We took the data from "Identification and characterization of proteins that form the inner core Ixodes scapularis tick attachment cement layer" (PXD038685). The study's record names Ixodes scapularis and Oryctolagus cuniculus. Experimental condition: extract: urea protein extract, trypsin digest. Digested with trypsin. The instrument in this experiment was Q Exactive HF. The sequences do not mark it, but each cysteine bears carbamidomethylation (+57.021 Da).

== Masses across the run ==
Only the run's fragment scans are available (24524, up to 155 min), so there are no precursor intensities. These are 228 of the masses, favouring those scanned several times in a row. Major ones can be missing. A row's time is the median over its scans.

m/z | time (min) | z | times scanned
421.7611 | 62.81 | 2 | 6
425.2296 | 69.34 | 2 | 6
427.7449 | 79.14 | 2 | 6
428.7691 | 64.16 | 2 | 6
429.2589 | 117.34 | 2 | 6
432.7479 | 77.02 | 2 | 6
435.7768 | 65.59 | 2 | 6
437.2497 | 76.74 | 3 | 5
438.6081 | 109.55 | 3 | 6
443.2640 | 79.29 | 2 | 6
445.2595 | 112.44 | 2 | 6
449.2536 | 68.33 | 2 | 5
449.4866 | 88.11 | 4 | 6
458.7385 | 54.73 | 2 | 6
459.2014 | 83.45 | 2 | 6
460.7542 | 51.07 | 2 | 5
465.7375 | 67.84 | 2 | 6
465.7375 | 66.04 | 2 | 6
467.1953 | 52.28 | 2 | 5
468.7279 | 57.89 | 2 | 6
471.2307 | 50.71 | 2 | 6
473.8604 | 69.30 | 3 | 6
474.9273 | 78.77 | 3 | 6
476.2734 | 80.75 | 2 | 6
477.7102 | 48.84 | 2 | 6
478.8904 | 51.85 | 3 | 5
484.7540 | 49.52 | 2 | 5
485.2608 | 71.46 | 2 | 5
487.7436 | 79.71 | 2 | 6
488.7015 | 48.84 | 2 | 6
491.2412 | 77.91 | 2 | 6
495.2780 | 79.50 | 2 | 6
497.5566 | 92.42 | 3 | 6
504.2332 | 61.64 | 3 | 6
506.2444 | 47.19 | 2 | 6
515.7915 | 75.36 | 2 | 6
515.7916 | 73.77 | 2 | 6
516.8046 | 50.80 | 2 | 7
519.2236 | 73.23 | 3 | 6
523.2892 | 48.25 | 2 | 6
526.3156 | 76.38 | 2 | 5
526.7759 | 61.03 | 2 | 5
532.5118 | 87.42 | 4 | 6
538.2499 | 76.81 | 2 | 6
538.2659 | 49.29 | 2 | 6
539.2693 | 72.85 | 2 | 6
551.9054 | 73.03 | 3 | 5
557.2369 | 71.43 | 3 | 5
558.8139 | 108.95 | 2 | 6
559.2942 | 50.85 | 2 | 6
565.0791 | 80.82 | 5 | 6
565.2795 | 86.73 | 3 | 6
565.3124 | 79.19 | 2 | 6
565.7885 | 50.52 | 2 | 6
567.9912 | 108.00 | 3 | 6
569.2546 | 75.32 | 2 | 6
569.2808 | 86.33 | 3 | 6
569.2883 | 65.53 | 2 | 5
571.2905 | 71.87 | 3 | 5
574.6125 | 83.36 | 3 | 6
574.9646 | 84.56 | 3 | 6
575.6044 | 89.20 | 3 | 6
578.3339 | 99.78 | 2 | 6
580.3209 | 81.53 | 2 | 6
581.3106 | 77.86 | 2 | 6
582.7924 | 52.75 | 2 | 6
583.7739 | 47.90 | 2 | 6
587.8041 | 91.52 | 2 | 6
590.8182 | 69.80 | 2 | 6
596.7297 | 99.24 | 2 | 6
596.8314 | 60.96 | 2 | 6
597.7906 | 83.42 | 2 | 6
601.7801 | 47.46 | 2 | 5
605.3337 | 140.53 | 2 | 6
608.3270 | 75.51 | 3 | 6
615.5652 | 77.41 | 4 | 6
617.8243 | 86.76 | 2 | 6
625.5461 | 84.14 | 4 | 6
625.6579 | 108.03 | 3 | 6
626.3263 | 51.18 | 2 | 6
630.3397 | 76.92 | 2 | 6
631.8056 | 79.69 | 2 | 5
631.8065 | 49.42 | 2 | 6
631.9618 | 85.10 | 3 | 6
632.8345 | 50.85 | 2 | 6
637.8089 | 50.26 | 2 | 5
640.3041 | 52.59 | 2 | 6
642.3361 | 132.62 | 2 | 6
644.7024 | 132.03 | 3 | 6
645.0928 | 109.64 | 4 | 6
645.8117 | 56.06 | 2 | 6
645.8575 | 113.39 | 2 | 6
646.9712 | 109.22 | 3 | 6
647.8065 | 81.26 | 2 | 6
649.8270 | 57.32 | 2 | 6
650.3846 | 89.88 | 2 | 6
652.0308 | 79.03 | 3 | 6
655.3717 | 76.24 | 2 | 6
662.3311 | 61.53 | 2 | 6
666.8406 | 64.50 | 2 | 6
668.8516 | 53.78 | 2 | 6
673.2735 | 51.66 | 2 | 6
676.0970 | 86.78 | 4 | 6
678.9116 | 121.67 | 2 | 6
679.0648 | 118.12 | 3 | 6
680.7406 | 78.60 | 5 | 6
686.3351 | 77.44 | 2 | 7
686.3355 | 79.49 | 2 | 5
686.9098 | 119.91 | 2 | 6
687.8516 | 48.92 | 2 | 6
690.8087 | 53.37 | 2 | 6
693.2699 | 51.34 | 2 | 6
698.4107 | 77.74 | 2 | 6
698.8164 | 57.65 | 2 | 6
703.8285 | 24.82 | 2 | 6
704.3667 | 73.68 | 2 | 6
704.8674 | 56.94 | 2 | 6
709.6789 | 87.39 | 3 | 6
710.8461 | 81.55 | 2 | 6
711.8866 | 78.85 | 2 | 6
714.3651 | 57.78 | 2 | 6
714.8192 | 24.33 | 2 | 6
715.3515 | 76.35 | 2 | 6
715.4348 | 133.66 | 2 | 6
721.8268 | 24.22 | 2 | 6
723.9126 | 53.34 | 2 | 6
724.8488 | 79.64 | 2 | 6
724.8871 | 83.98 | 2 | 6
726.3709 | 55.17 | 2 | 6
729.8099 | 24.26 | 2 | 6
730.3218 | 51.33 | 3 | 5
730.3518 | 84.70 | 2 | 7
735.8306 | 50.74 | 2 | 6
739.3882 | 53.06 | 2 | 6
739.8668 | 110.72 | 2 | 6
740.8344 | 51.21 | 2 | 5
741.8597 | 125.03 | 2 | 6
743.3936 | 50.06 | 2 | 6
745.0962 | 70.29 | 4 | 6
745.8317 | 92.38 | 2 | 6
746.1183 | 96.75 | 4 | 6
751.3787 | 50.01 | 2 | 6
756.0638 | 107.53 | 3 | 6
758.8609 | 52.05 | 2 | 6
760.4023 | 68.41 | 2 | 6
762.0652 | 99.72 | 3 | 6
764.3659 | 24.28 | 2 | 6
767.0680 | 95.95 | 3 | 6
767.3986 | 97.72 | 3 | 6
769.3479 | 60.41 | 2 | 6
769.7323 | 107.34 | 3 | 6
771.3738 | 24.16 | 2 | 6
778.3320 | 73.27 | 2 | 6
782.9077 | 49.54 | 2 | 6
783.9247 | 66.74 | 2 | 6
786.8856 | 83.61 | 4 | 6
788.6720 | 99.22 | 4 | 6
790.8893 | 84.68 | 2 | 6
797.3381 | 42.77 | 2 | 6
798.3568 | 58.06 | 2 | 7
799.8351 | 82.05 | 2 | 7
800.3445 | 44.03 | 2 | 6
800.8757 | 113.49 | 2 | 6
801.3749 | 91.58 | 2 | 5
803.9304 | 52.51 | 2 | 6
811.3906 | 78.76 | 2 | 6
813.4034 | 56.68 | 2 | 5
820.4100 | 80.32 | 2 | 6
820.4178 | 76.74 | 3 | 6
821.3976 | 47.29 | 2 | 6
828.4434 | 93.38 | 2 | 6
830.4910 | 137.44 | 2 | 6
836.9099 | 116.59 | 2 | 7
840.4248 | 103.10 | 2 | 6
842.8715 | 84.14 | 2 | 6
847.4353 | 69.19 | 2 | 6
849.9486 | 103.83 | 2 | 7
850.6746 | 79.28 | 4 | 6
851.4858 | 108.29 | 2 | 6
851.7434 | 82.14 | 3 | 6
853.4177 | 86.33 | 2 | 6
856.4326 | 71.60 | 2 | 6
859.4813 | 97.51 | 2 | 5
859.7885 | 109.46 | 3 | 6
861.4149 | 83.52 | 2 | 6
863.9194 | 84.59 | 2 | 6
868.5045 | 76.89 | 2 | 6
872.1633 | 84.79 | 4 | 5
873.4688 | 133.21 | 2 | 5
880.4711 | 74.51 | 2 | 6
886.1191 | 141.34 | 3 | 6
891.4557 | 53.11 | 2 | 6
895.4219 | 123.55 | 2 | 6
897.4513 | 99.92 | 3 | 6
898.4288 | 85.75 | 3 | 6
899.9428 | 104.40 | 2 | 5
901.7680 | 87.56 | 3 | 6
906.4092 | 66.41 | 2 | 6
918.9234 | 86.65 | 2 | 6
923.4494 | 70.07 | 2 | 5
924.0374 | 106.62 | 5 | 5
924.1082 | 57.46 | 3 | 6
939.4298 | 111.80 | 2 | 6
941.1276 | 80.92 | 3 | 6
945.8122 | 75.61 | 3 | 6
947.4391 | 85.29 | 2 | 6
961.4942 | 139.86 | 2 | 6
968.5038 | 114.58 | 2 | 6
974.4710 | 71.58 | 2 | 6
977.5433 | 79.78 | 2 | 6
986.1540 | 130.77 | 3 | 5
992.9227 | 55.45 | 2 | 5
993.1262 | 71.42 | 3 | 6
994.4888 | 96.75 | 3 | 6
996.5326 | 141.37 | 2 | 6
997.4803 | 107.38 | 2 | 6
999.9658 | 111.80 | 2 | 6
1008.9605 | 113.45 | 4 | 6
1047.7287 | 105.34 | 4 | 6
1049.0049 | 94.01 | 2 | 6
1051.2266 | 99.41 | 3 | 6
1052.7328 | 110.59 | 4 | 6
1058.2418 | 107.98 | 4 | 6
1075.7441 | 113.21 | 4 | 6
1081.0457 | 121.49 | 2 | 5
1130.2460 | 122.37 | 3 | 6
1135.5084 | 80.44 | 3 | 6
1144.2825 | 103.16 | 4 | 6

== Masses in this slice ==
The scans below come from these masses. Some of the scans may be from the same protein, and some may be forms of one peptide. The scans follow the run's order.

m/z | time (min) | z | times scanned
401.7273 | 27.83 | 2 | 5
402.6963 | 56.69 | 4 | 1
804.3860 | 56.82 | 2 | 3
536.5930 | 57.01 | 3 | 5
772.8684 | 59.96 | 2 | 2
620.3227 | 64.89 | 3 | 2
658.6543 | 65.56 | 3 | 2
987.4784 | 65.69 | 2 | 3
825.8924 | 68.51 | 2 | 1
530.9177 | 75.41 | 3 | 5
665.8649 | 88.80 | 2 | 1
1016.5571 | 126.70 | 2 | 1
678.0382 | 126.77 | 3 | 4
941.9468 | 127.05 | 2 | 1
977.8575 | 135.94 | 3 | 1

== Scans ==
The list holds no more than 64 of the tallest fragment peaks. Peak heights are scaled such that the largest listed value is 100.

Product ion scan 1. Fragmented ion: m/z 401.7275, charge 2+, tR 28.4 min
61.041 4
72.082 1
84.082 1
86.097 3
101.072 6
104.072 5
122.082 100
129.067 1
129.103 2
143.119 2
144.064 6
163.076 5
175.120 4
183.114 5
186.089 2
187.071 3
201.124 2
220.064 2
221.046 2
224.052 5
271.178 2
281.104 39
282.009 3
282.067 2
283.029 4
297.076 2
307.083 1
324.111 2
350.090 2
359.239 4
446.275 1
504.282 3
Matches: unassigned

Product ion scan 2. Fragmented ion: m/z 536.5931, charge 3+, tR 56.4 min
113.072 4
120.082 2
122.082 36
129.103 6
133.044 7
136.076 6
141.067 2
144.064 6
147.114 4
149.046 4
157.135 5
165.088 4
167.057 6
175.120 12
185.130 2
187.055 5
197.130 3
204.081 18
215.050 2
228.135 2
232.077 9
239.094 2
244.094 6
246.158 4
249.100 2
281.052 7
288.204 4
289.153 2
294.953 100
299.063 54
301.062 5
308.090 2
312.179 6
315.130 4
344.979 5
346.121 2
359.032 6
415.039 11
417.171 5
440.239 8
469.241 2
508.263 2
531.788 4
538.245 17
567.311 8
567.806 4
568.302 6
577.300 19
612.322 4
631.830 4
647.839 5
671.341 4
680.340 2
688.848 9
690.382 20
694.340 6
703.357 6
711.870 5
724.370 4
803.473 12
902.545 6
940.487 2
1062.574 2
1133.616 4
Matches:
- CANEACVILHQHR, 99%
Marked peaks: 175.120 is y1, 312.179 is y2, 440.239 is y3, 577.300 is y4, 289.153 is y4^2, 690.382 is y5, 803.473 is y6, 902.545 is y7, 1062.574 is y8, 531.788 is y8^2, 1133.616 is y9, 567.311 is y9^2, 631.830 is y10^2, 688.848 is y11^2, 724.370 is y12^2, 232.077 is b2, 346.121 is b3, 680.340 is y11-17^2, 133.044 is a1, 204.081 is a2, 315.130 is int ANE

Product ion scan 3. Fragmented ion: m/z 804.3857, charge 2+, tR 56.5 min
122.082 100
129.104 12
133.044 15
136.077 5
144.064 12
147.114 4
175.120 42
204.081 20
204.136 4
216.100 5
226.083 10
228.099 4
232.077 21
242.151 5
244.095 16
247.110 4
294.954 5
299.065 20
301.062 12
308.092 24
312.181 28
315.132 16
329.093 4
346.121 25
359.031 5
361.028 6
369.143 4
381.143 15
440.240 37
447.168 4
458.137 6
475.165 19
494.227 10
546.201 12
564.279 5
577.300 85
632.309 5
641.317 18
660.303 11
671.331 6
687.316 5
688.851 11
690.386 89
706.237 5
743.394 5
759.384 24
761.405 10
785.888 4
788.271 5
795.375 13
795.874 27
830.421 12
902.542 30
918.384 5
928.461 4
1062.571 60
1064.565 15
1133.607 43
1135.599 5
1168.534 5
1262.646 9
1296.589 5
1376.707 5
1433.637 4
Same neutral mass as scan 2, in a different charge state and at about the same time. Shared peaks include that scan's y2, y3, y4, y5, y7, y8, y9 and y11^2.
Matches:
- CANEACVILHQHR, 99%
Marked peaks: 175.120 is y1, 312.181 is y2, 440.240 is y3, 577.300 is y4, 690.386 is y5, 902.542 is y7, 1062.571 is y8, 1133.607 is y9, 1262.646 is y10, 1376.707 is y11, 688.851 is y11^2, 232.077 is b2, 346.121 is b3, 475.165 is b4, 546.201 is b5, 706.237 is b6, 918.384 is b8, 1168.534 is b10, 1296.589 is b11, 329.093 is b3-17, 458.137 is b4-17, 788.271 is b7-17, 133.044 is a1, 204.081 is a2, 447.168 is a4, 795.375 is parent-18^2, 795.874 is parent-17^2, 216.100 is int NE-28, 226.083 is int NE-18, 244.095 is int NE, 315.132 is int ANE

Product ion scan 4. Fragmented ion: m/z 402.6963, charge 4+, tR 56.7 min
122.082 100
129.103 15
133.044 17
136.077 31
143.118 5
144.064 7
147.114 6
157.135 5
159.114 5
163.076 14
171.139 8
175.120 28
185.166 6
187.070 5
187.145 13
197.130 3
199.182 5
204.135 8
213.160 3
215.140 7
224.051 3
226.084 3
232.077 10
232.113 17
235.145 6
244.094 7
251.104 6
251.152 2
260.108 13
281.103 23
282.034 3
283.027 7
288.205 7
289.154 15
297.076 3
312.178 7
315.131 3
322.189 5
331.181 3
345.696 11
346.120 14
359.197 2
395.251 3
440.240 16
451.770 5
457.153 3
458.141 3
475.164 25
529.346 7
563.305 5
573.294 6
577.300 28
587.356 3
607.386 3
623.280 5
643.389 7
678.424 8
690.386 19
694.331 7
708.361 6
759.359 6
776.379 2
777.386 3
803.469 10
The same neutral mass as scan 3, in a different charge state and at about the same time. Shared peaks include that scan's b2, b3, b4, y1, y2, y3, y4 and y5.
Matches:
- CANEACVILHQHR, 99%
Marked peaks: 175.120 is y1, 312.178 is y2, 440.240 is y3, 577.300 is y4, 289.154 is y4^2, 690.386 is y5, 345.696 is y5^2, 803.469 is y6, 451.770 is y7^2, 232.077 is b2, 346.120 is b3, 475.164 is b4, 457.153 is b4-18, 458.141 is b4-17, 133.044 is a1, 315.131 is int ANE

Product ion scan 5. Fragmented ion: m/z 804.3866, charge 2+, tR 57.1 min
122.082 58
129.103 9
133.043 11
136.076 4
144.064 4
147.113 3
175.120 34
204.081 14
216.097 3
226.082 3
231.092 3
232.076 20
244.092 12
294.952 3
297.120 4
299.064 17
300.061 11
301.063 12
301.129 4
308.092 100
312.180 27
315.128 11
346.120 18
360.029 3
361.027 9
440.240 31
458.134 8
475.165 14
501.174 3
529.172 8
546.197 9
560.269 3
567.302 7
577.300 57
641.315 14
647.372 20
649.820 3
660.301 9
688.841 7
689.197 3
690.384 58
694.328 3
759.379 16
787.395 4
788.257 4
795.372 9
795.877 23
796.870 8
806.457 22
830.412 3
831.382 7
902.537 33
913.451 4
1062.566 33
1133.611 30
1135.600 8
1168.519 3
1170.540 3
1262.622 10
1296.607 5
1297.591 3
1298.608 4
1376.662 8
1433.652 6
The same neutral mass as scan 2, at another charge. The peaks in common include that scan's y3, y4, y5, y7, y8, y9, y9^2 and y11^2.
Matches:
- CANEACVILHQHR, 99%
Marked peaks: 175.120 is y1, 312.180 is y2, 440.240 is y3, 577.300 is y4, 690.384 is y5, 902.537 is y7, 1062.566 is y8, 1133.611 is y9, 567.302 is y9^2, 688.841 is y11^2, 232.076 is b2, 346.120 is b3, 475.165 is b4, 546.197 is b5, 1168.519 is b10, 1296.607 is b11, 1433.652 is b12, 560.269 is y4-17, 458.134 is b4-17, 529.172 is b5-17, 689.197 is b6-17, 133.043 is a1, 204.081 is a2, 795.372 is parent-18^2, 795.877 is parent-17^2

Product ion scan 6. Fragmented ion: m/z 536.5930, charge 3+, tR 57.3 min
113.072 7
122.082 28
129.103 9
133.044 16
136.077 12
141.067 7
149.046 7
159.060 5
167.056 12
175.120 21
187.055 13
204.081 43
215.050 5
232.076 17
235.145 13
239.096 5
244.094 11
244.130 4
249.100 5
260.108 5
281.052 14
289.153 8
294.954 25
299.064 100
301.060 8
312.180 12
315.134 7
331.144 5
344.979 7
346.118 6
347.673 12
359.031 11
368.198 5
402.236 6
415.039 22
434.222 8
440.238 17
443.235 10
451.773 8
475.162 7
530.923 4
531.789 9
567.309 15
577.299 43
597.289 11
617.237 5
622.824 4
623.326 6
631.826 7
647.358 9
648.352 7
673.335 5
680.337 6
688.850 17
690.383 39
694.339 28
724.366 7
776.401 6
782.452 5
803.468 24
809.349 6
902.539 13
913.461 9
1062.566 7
Same precursor as scan 2. The peaks in common include scan 2's y6, y7, y8, y8^2, y9^2, y10^2, y11^2 and y12^2.
Matches:
- CANEACVILHQHR, 99%
Marked peaks: 175.120 is y1, 312.180 is y2, 440.238 is y3, 577.299 is y4, 289.153 is y4^2, 690.383 is y5, 803.468 is y6, 402.236 is y6^2, 902.539 is y7, 451.773 is y7^2, 1062.566 is y8, 531.789 is y8^2, 567.309 is y9^2, 631.826 is y10^2, 688.850 is y11^2, 724.366 is y12^2, 232.076 is b2, 346.118 is b3, 475.162 is b4, 622.824 is y10-18^2, 680.337 is y11-17^2, 133.044 is a1, 204.081 is a2, 530.923 is parent-17^3, 244.094 is int NE, 260.108 is int CV, 315.134 is int ANE, 331.144 is int ACV, 623.326 is y10-18^2 iso1

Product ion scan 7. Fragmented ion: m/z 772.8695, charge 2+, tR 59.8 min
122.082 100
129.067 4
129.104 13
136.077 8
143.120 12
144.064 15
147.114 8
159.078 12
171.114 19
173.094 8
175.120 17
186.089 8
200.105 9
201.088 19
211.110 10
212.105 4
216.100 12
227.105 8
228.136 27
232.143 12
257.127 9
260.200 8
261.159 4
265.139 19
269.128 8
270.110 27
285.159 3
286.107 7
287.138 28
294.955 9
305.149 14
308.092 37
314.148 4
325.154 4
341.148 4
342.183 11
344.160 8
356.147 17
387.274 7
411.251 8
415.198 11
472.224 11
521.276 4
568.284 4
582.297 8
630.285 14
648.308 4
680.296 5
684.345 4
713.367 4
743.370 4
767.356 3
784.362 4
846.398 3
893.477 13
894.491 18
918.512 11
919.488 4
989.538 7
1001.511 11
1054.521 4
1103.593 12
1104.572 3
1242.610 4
Matches:
- LNNPEESISQGAQGT, 85%
Marked peaks: 305.149 is y3, 648.308 is y7, 228.136 is b2, 342.183 is b3, 568.284 is b5, 784.362 is b7, 159.078 is y2-18, 287.138 is y3-18, 415.198 is y5-18, 630.285 is y7-18, 743.370 is y8-18, 211.110 is b2-17, 325.154 is b3-17, 680.296 is b6-17, 257.127 is int QGA, 341.148 is int NPE, 344.160 is int SQGA

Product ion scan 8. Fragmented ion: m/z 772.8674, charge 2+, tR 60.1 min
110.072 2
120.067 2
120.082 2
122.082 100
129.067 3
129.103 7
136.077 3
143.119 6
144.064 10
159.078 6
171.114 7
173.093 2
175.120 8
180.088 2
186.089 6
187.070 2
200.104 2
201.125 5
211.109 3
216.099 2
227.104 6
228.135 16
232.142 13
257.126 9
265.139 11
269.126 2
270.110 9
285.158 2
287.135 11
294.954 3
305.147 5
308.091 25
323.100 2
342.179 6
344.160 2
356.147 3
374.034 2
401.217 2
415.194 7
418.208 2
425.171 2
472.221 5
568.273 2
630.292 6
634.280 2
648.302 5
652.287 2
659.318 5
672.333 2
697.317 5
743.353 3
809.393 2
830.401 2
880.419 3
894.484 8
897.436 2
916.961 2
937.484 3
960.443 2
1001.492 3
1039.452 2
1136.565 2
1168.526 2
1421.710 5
The same precursor as scan 7 and at about the same time. The peaks in common include that scan's b2, b3, b5, y3 and y7.
Matches:
- LNNPEESISQGAQGT, 99%
Marked peaks: 120.067 is y1, 305.147 is y3, 648.302 is y7, 228.135 is b2, 342.179 is b3, 568.273 is b5, 697.317 is b6, 897.436 is b8, 159.078 is y2-18, 287.135 is y3-18, 415.194 is y5-18, 630.292 is y7-18, 830.401 is y9-18, 211.109 is b2-17, 257.126 is int QGA, 344.160 is int SQGA, 356.147 is int PEE

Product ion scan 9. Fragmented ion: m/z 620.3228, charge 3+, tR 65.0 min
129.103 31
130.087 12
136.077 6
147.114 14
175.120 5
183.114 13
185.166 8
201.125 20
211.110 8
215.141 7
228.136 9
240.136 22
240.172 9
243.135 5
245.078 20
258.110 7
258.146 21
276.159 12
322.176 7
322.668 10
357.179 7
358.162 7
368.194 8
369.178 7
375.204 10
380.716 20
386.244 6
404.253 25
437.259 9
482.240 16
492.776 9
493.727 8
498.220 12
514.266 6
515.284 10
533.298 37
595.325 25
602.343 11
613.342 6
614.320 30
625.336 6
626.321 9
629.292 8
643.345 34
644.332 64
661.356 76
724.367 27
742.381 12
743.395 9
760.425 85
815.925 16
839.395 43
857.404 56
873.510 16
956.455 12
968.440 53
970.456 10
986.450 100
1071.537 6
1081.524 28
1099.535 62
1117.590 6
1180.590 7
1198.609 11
Matches: not identified

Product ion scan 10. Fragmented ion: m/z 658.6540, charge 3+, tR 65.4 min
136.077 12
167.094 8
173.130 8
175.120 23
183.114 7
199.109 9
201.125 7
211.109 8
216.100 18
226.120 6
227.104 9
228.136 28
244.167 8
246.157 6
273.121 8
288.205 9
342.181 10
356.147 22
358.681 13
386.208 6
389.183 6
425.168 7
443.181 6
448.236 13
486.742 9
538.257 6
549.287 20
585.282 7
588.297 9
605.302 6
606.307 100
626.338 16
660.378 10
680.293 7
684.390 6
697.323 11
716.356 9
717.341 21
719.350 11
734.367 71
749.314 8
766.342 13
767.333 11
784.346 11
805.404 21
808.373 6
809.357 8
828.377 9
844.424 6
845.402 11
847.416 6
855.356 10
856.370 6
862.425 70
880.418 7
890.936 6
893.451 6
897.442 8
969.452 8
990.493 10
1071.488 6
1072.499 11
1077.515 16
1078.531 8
Against scan 7, this peptide measures about 429.22 Da heavier. Recurring here: scan 7's b2, b3 and b7. Moved by the same mass: that scan's y3 to 734.367 (y6 here), y7 to 1077.515 (y10 here).
Matches:
- LNNPEESISQGAQGTCIR, 99%
Marked peaks: 175.120 is y1, 288.205 is y2, 448.236 is y3, 549.287 is y4, 606.307 is y5, 734.367 is y6, 805.404 is y7, 862.425 is y8, 990.493 is y9, 1077.515 is y10, 228.136 is b2, 342.181 is b3, 697.323 is b6, 784.346 is b7, 897.442 is b8, 588.297 is y5-18, 716.356 is y6-18, 717.341 is y6-17, 358.681 is y6-18^2, 844.424 is y8-18, 845.402 is y8-17, 486.742 is y9-18^2, 808.373 is y15-17^2, 211.109 is b2-17, 680.293 is b6-17, 766.342 is b7-18, 767.333 is b7-17, 880.418 is b8-17, 173.130 is int SI-28, 183.114 is int SI-18, 199.109 is int PE-28, 201.125 is int SI, 216.100 is int SQ, 227.104 is int PE, 273.121 is int SQG, 356.147 is int PEE, 386.208 is int ISQG, 443.181 is int PEES

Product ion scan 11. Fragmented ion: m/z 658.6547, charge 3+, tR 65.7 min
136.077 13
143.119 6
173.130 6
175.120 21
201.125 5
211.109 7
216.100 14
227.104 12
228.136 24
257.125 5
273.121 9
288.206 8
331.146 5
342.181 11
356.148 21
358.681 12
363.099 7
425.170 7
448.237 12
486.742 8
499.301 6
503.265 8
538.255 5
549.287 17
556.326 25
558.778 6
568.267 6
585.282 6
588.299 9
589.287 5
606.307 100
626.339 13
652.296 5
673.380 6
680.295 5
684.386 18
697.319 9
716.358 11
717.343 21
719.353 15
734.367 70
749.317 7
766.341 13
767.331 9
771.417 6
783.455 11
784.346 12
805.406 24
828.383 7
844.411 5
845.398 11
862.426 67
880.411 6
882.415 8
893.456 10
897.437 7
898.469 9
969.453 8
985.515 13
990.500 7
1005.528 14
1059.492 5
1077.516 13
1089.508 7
Same precursor as scan 10 and at about the same time. The peaks in common include scan 10's y2, y3, y4, y5, y6, y7, y8 and y10.
Matches:
- LNNPEESISQGAQGTCIR, 99%
Marked peaks: 175.120 is y1, 288.206 is y2, 448.237 is y3, 549.287 is y4, 606.307 is y5, 734.367 is y6, 805.406 is y7, 862.426 is y8, 1077.516 is y10, 228.136 is b2, 342.181 is b3, 697.319 is b6, 784.346 is b7, 897.437 is b8, 588.299 is y5-18, 716.358 is y6-18, 717.343 is y6-17, 358.681 is y6-18^2, 844.411 is y8-18, 845.398 is y8-17, 486.742 is y9-18^2, 211.109 is b2-17, 680.295 is b6-17, 766.341 is b7-18, 767.331 is b7-17, 880.411 is b8-17, 173.130 is int SI-28, 201.125 is int SI, 216.100 is int SQ, 227.104 is int PE, 257.125 is int QGA, 273.121 is int SQG, 356.148 is int PEE

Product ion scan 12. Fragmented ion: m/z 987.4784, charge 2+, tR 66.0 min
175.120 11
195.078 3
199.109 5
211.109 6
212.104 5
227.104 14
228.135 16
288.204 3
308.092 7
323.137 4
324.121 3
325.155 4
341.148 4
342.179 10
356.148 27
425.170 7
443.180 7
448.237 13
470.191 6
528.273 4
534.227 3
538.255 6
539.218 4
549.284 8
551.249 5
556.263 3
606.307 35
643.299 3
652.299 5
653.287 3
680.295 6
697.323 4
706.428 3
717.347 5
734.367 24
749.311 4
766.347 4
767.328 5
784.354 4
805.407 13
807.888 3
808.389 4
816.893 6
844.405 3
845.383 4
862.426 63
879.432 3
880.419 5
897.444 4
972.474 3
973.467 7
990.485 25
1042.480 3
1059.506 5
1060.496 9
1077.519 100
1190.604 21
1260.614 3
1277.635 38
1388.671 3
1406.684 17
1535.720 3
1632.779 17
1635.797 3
The same neutral mass as scan 11, at another charge and at about the same time. Recurring here: that scan's y2, y3, y4, y5, y6, y7, y8 and y10.
Matches:
- LNNPEESISQGAQGTCIR, 99%
Marked peaks: 175.120 is y1, 288.204 is y2, 448.237 is y3, 549.284 is y4, 606.307 is y5, 734.367 is y6, 805.407 is y7, 862.426 is y8, 990.485 is y9, 1077.519 is y10, 1190.604 is y11, 1277.635 is y12, 1406.684 is y13, 1535.720 is y14, 1632.779 is y15, 816.893 is y15^2, 228.135 is b2, 342.179 is b3, 697.323 is b6, 784.354 is b7, 897.444 is b8, 717.347 is y6-17, 972.474 is y9-18, 973.467 is y9-17, 1059.506 is y10-18, 1060.496 is y10-17, 1260.614 is y12-17, 1388.671 is y13-18, 807.888 is y15-18^2, 211.109 is b2-17, 325.155 is b3-17, 551.249 is b5-17, 680.295 is b6-17, 766.347 is b7-18, 767.328 is b7-17, 879.432 is b8-18, 880.419 is b8-17, 199.109 is int PE-28, 212.104 is int NP, 227.104 is int PE, 323.137 is int NPE-18, 341.148 is int NPE, 356.148 is int PEE, 443.180 is int PEES, 470.191 is int NPEE, 556.263 is int PEESI, 643.299 is int PEESIS, 808.389 is y15-18^2 iso1

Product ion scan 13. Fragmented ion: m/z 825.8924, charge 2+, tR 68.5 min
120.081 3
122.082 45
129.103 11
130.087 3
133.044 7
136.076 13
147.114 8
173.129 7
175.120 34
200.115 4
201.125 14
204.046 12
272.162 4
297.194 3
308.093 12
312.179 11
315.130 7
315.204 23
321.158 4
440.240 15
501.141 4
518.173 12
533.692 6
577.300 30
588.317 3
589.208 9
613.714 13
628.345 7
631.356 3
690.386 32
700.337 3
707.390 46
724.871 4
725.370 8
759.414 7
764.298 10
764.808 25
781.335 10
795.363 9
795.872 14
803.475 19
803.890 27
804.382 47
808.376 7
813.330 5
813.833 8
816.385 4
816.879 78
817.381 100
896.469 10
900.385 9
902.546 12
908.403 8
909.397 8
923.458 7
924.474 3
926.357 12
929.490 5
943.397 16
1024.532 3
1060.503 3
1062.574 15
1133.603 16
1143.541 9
Against scan 5, the neutral mass is about 43.01 Da heavier. Shared peaks include scan 5's y1, y2, y3, y4, y5, y7, y8 and y9. Moved by the same mass: scan 5's b4 to 518.173, b5 to 589.208.
Matches:
- [Carbamyl]-CANEACVILHQHR, 90%
Marked peaks: 175.120 is y1, 312.179 is y2, 440.240 is y3, 577.300 is y4, 690.386 is y5, 803.475 is y6, 902.546 is y7, 1062.574 is y8, 1133.603 is y9, 204.046 is b1, 518.173 is b4, 589.208 is b5, 501.141 is b4-17, 943.397 is b8-18, 816.879 is parent-18^2, 817.381 is parent-17^2, 315.130 is int ANE, 133.044 is Imm-C(cam)

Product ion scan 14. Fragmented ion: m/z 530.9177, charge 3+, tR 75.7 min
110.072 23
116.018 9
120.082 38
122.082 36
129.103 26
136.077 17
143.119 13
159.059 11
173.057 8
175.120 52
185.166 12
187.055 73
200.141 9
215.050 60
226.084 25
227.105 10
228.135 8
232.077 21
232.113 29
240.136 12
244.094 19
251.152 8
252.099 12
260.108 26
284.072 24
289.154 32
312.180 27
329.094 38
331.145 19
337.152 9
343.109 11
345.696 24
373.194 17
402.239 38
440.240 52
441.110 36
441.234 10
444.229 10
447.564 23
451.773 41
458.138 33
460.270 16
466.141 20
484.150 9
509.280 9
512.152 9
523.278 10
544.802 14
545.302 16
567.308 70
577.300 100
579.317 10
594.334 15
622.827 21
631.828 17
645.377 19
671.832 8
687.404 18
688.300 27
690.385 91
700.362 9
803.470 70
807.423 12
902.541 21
Against scan 4, this peptide measures about 17.02 Da lighter. The peaks in common include scan 4's y2, y3, y4, y4^2, y5, y5^2, y6 and y7^2. Shifted by that mass: that scan's b3 to 329.094, b4 to 458.138.
Matches:
- CAN[Ammonia-loss]EACVILHQHR, 75%
Marked peaks: 175.120 is y1, 312.180 is y2, 440.240 is y3, 577.300 is y4, 289.154 is y4^2, 690.385 is y5, 345.696 is y5^2, 803.470 is y6, 402.239 is y6^2, 902.541 is y7, 451.773 is y7^2, 567.308 is y9^2, 631.828 is y10^2, 232.077 is b2, 329.094 is b3, 458.138 is b4, 523.278 is y8-17^2, 622.827 is y10-18^2, 441.110 is b4-17, 512.152 is b5-17, 232.113 is int CV-28, 251.152 is int LH, 260.108 is int CV, 331.145 is int ACV, 373.194 is int CVI, 444.229 is int ACVI, 110.072 is Imm-H

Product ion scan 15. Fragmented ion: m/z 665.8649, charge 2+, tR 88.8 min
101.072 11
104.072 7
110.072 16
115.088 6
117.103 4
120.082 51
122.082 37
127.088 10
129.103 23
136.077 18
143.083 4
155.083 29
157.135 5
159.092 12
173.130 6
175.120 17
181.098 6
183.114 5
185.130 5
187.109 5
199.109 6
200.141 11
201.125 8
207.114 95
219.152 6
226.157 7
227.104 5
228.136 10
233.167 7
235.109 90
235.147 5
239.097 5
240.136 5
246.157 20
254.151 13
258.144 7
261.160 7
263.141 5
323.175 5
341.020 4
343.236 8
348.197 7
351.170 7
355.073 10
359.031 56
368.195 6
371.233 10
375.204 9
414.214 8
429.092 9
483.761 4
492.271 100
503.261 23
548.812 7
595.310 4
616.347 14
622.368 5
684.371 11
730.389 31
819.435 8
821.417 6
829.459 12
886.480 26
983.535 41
Matches:
- SFLPGVNLQEAR, 99%
Marked peaks: 175.120 is y1, 246.157 is y2, 375.204 is y3, 503.261 is y4, 616.347 is y5, 730.389 is y6, 829.459 is y7, 886.480 is y8, 983.535 is y9, 492.271 is y9^2, 548.812 is y10^2, 235.109 is b2, 348.197 is b3, 483.761 is y9-17^2, 207.114 is a2, 127.088 is int PG-28, 155.083 is int PG, 200.141 is int NL-28, 228.136 is int NL, 233.167 is int FL-28, 254.151 is int PGV, 261.160 is int FL, 368.195 is int PGVN, 101.072 is Imm-Q, 120.082 is Imm-F

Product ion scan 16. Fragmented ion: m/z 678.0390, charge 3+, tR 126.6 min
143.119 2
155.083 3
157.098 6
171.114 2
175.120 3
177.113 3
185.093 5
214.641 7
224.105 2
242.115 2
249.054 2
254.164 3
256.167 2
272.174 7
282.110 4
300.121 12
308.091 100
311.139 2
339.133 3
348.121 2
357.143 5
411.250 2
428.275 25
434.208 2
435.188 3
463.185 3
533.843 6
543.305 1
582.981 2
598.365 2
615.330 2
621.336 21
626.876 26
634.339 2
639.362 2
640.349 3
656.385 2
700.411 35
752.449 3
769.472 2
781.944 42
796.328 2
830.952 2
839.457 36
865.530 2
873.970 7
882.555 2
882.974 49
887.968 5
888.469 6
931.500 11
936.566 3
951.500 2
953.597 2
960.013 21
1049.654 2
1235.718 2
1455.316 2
Matches:
- LGPSDYFGEIALLLDRPR, 99%
Marked peaks: 175.120 is y1, 272.174 is y2, 428.275 is y3, 214.641 is y3^2, 543.305 is y4, 656.385 is y5, 769.472 is y6, 882.555 is y7, 953.597 is y8, 533.843 is y9^2, 598.365 is y10^2, 626.876 is y11^2, 700.411 is y12^2, 781.944 is y13^2, 839.457 is y14^2, 882.974 is y15^2, 931.500 is y16^2, 621.336 is y16^3, 960.013 is y17^2, 171.114 is b2, 254.164 is y2-18, 411.250 is y3-17, 639.362 is y5-17, 752.449 is y6-17, 865.530 is y7-17, 936.566 is y8-17, 1049.654 is y9-17, 1235.718 is y11-17, 873.970 is y15-18^2, 951.500 is y17-17^2, 143.119 is a2, 155.083 is int GP, 157.098 is int PS-28, 185.093 is int PS, 224.105 is int GPS-18, 242.115 is int GPS, 282.110 is int PSD-18, 300.121 is int PSD, 311.139 is int YF, 357.143 is int GPSD, 463.185 is int PSDY

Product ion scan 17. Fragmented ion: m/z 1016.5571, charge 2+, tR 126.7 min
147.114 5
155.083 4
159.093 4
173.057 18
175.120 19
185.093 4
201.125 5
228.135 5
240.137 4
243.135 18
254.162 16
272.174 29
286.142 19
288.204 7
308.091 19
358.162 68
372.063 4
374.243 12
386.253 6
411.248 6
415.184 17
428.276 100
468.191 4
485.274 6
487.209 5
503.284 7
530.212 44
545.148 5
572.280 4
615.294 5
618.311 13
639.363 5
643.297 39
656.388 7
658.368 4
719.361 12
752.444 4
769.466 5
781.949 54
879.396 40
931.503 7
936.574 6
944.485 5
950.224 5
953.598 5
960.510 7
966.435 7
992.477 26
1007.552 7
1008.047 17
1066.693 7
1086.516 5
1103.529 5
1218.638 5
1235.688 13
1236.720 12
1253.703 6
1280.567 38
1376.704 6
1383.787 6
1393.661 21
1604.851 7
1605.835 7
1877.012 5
The same neutral mass as scan 16, at another charge and at about the same time. Recurring here: that scan's y1, y2, y3, y5, y6, y8, y13^2 and y16^2.
Matches:
- LGPSDYFGEIALLLDRPR, 99%
Marked peaks: 175.120 is y1, 272.174 is y2, 428.276 is y3, 656.388 is y5, 769.466 is y6, 953.598 is y8, 1066.693 is y9, 781.949 is y13^2, 931.503 is y16^2, 966.435 is b9, 1376.704 is b13, 1604.851 is b15, 254.162 is y2-18, 411.248 is y3-17, 639.363 is y5-17, 752.444 is y6-17, 936.574 is y8-17, 615.294 is b6-18, 1007.552 is parent-18^2, 1008.047 is parent-17^2

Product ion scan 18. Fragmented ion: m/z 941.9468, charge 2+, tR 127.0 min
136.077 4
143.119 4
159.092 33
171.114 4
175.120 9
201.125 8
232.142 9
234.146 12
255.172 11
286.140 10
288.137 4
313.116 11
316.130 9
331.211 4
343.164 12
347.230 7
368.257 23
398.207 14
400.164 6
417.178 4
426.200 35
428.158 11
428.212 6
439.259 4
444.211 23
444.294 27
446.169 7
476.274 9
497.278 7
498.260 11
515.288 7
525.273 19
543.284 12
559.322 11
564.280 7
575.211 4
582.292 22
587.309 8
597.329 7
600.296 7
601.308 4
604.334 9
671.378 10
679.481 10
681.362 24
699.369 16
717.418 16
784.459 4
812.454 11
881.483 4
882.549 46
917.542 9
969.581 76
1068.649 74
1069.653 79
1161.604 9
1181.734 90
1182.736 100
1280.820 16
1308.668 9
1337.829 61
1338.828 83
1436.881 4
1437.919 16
Matches: unassigned

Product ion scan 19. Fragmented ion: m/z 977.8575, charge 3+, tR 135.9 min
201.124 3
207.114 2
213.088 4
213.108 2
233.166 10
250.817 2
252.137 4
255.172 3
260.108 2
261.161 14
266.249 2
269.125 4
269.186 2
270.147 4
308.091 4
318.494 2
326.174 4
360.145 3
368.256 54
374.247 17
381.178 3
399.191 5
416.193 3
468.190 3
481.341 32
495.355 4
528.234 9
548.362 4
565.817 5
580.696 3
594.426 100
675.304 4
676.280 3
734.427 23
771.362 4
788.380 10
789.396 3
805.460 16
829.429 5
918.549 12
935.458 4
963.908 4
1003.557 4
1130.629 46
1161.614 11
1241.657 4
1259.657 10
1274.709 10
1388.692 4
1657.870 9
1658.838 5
Matches:
- FLLLPGNFCVIPATEEPDLAGEFLLR, 90%
Marked peaks: 548.362 is y4, 734.427 is y6, 805.460 is y7, 918.549 is y8, 1130.629 is y10, 565.817 is y10^2, 1259.657 is y11, 1388.692 is y12, 1657.870 is y15, 829.429 is y15^2, 261.161 is b2, 374.247 is b3, 1161.614 is b10, 1274.709 is b11, 1241.657 is y11-18, 233.166 is a2, 252.137 is int PAT-18, 269.125 is int PGN, 270.147 is int PAT, 326.174 is int PDL, 360.145 is int TEE, 399.191 is int PATE, 416.193 is int PGNF, 528.234 is int PATEE

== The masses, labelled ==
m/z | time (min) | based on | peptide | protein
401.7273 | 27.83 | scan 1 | no label | -
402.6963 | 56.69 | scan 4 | CANEACVILHQHR | Secreted protein, putative (B7Q5W0)
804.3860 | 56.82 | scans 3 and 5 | CANEACVILHQHR | Secreted protein, putative (B7Q5W0)
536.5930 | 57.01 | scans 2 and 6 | CANEACVILHQHR | Secreted protein, putative (B7Q5W0)
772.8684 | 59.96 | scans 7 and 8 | LNNPEESISQGAQGT | Secreted protein, putative (B7Q5W0)
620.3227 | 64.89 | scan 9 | no label | -
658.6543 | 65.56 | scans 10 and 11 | LNNPEESISQGAQGTCIR | Secreted protein, putative (B7Q5W0)
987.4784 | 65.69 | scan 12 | LNNPEESISQGAQGTCIR | Secreted protein, putative (B7Q5W0)
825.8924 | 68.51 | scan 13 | [Carbamyl]-CANEACVILHQHR | Secreted protein, putative (B7Q5W0)
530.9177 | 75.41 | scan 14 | CAN[Ammonia-loss]EACVILHQHR (uncertain) | Secreted protein, putative (B7Q5W0), if the peptide is right
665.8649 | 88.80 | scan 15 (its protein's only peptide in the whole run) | SFLPGVNLQEAR | glutathione transferase (A0A4D5S3X2) (rests on one peptide)
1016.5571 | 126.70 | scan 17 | LGPSDYFGEIALLLDRPR | Putative camp-dependent protein kinase type i-beta regulatory subunit (A0A4D5RJP4)
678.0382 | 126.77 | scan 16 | LGPSDYFGEIALLLDRPR | Putative camp-dependent protein kinase type i-beta regulatory subunit (A0A4D5RJP4)
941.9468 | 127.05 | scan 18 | no label | -
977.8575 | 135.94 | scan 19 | FLLLPGNFCVIPATEEPDLAGEFLLR | Putative cytosolic ca2+-dependent cysteine protease calpain (A0A4D5S0I6)

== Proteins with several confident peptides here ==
- Scans 2, 3, 4, 5, 6, 7, 8, 10, 11, 12 and 13: 3 peptides of Secreted protein, putative (IscW_ISCW024710, B7Q5W0). These scans cover residues 56-68 and 77-94 of its 109 residues. Scan 14 may belong here too.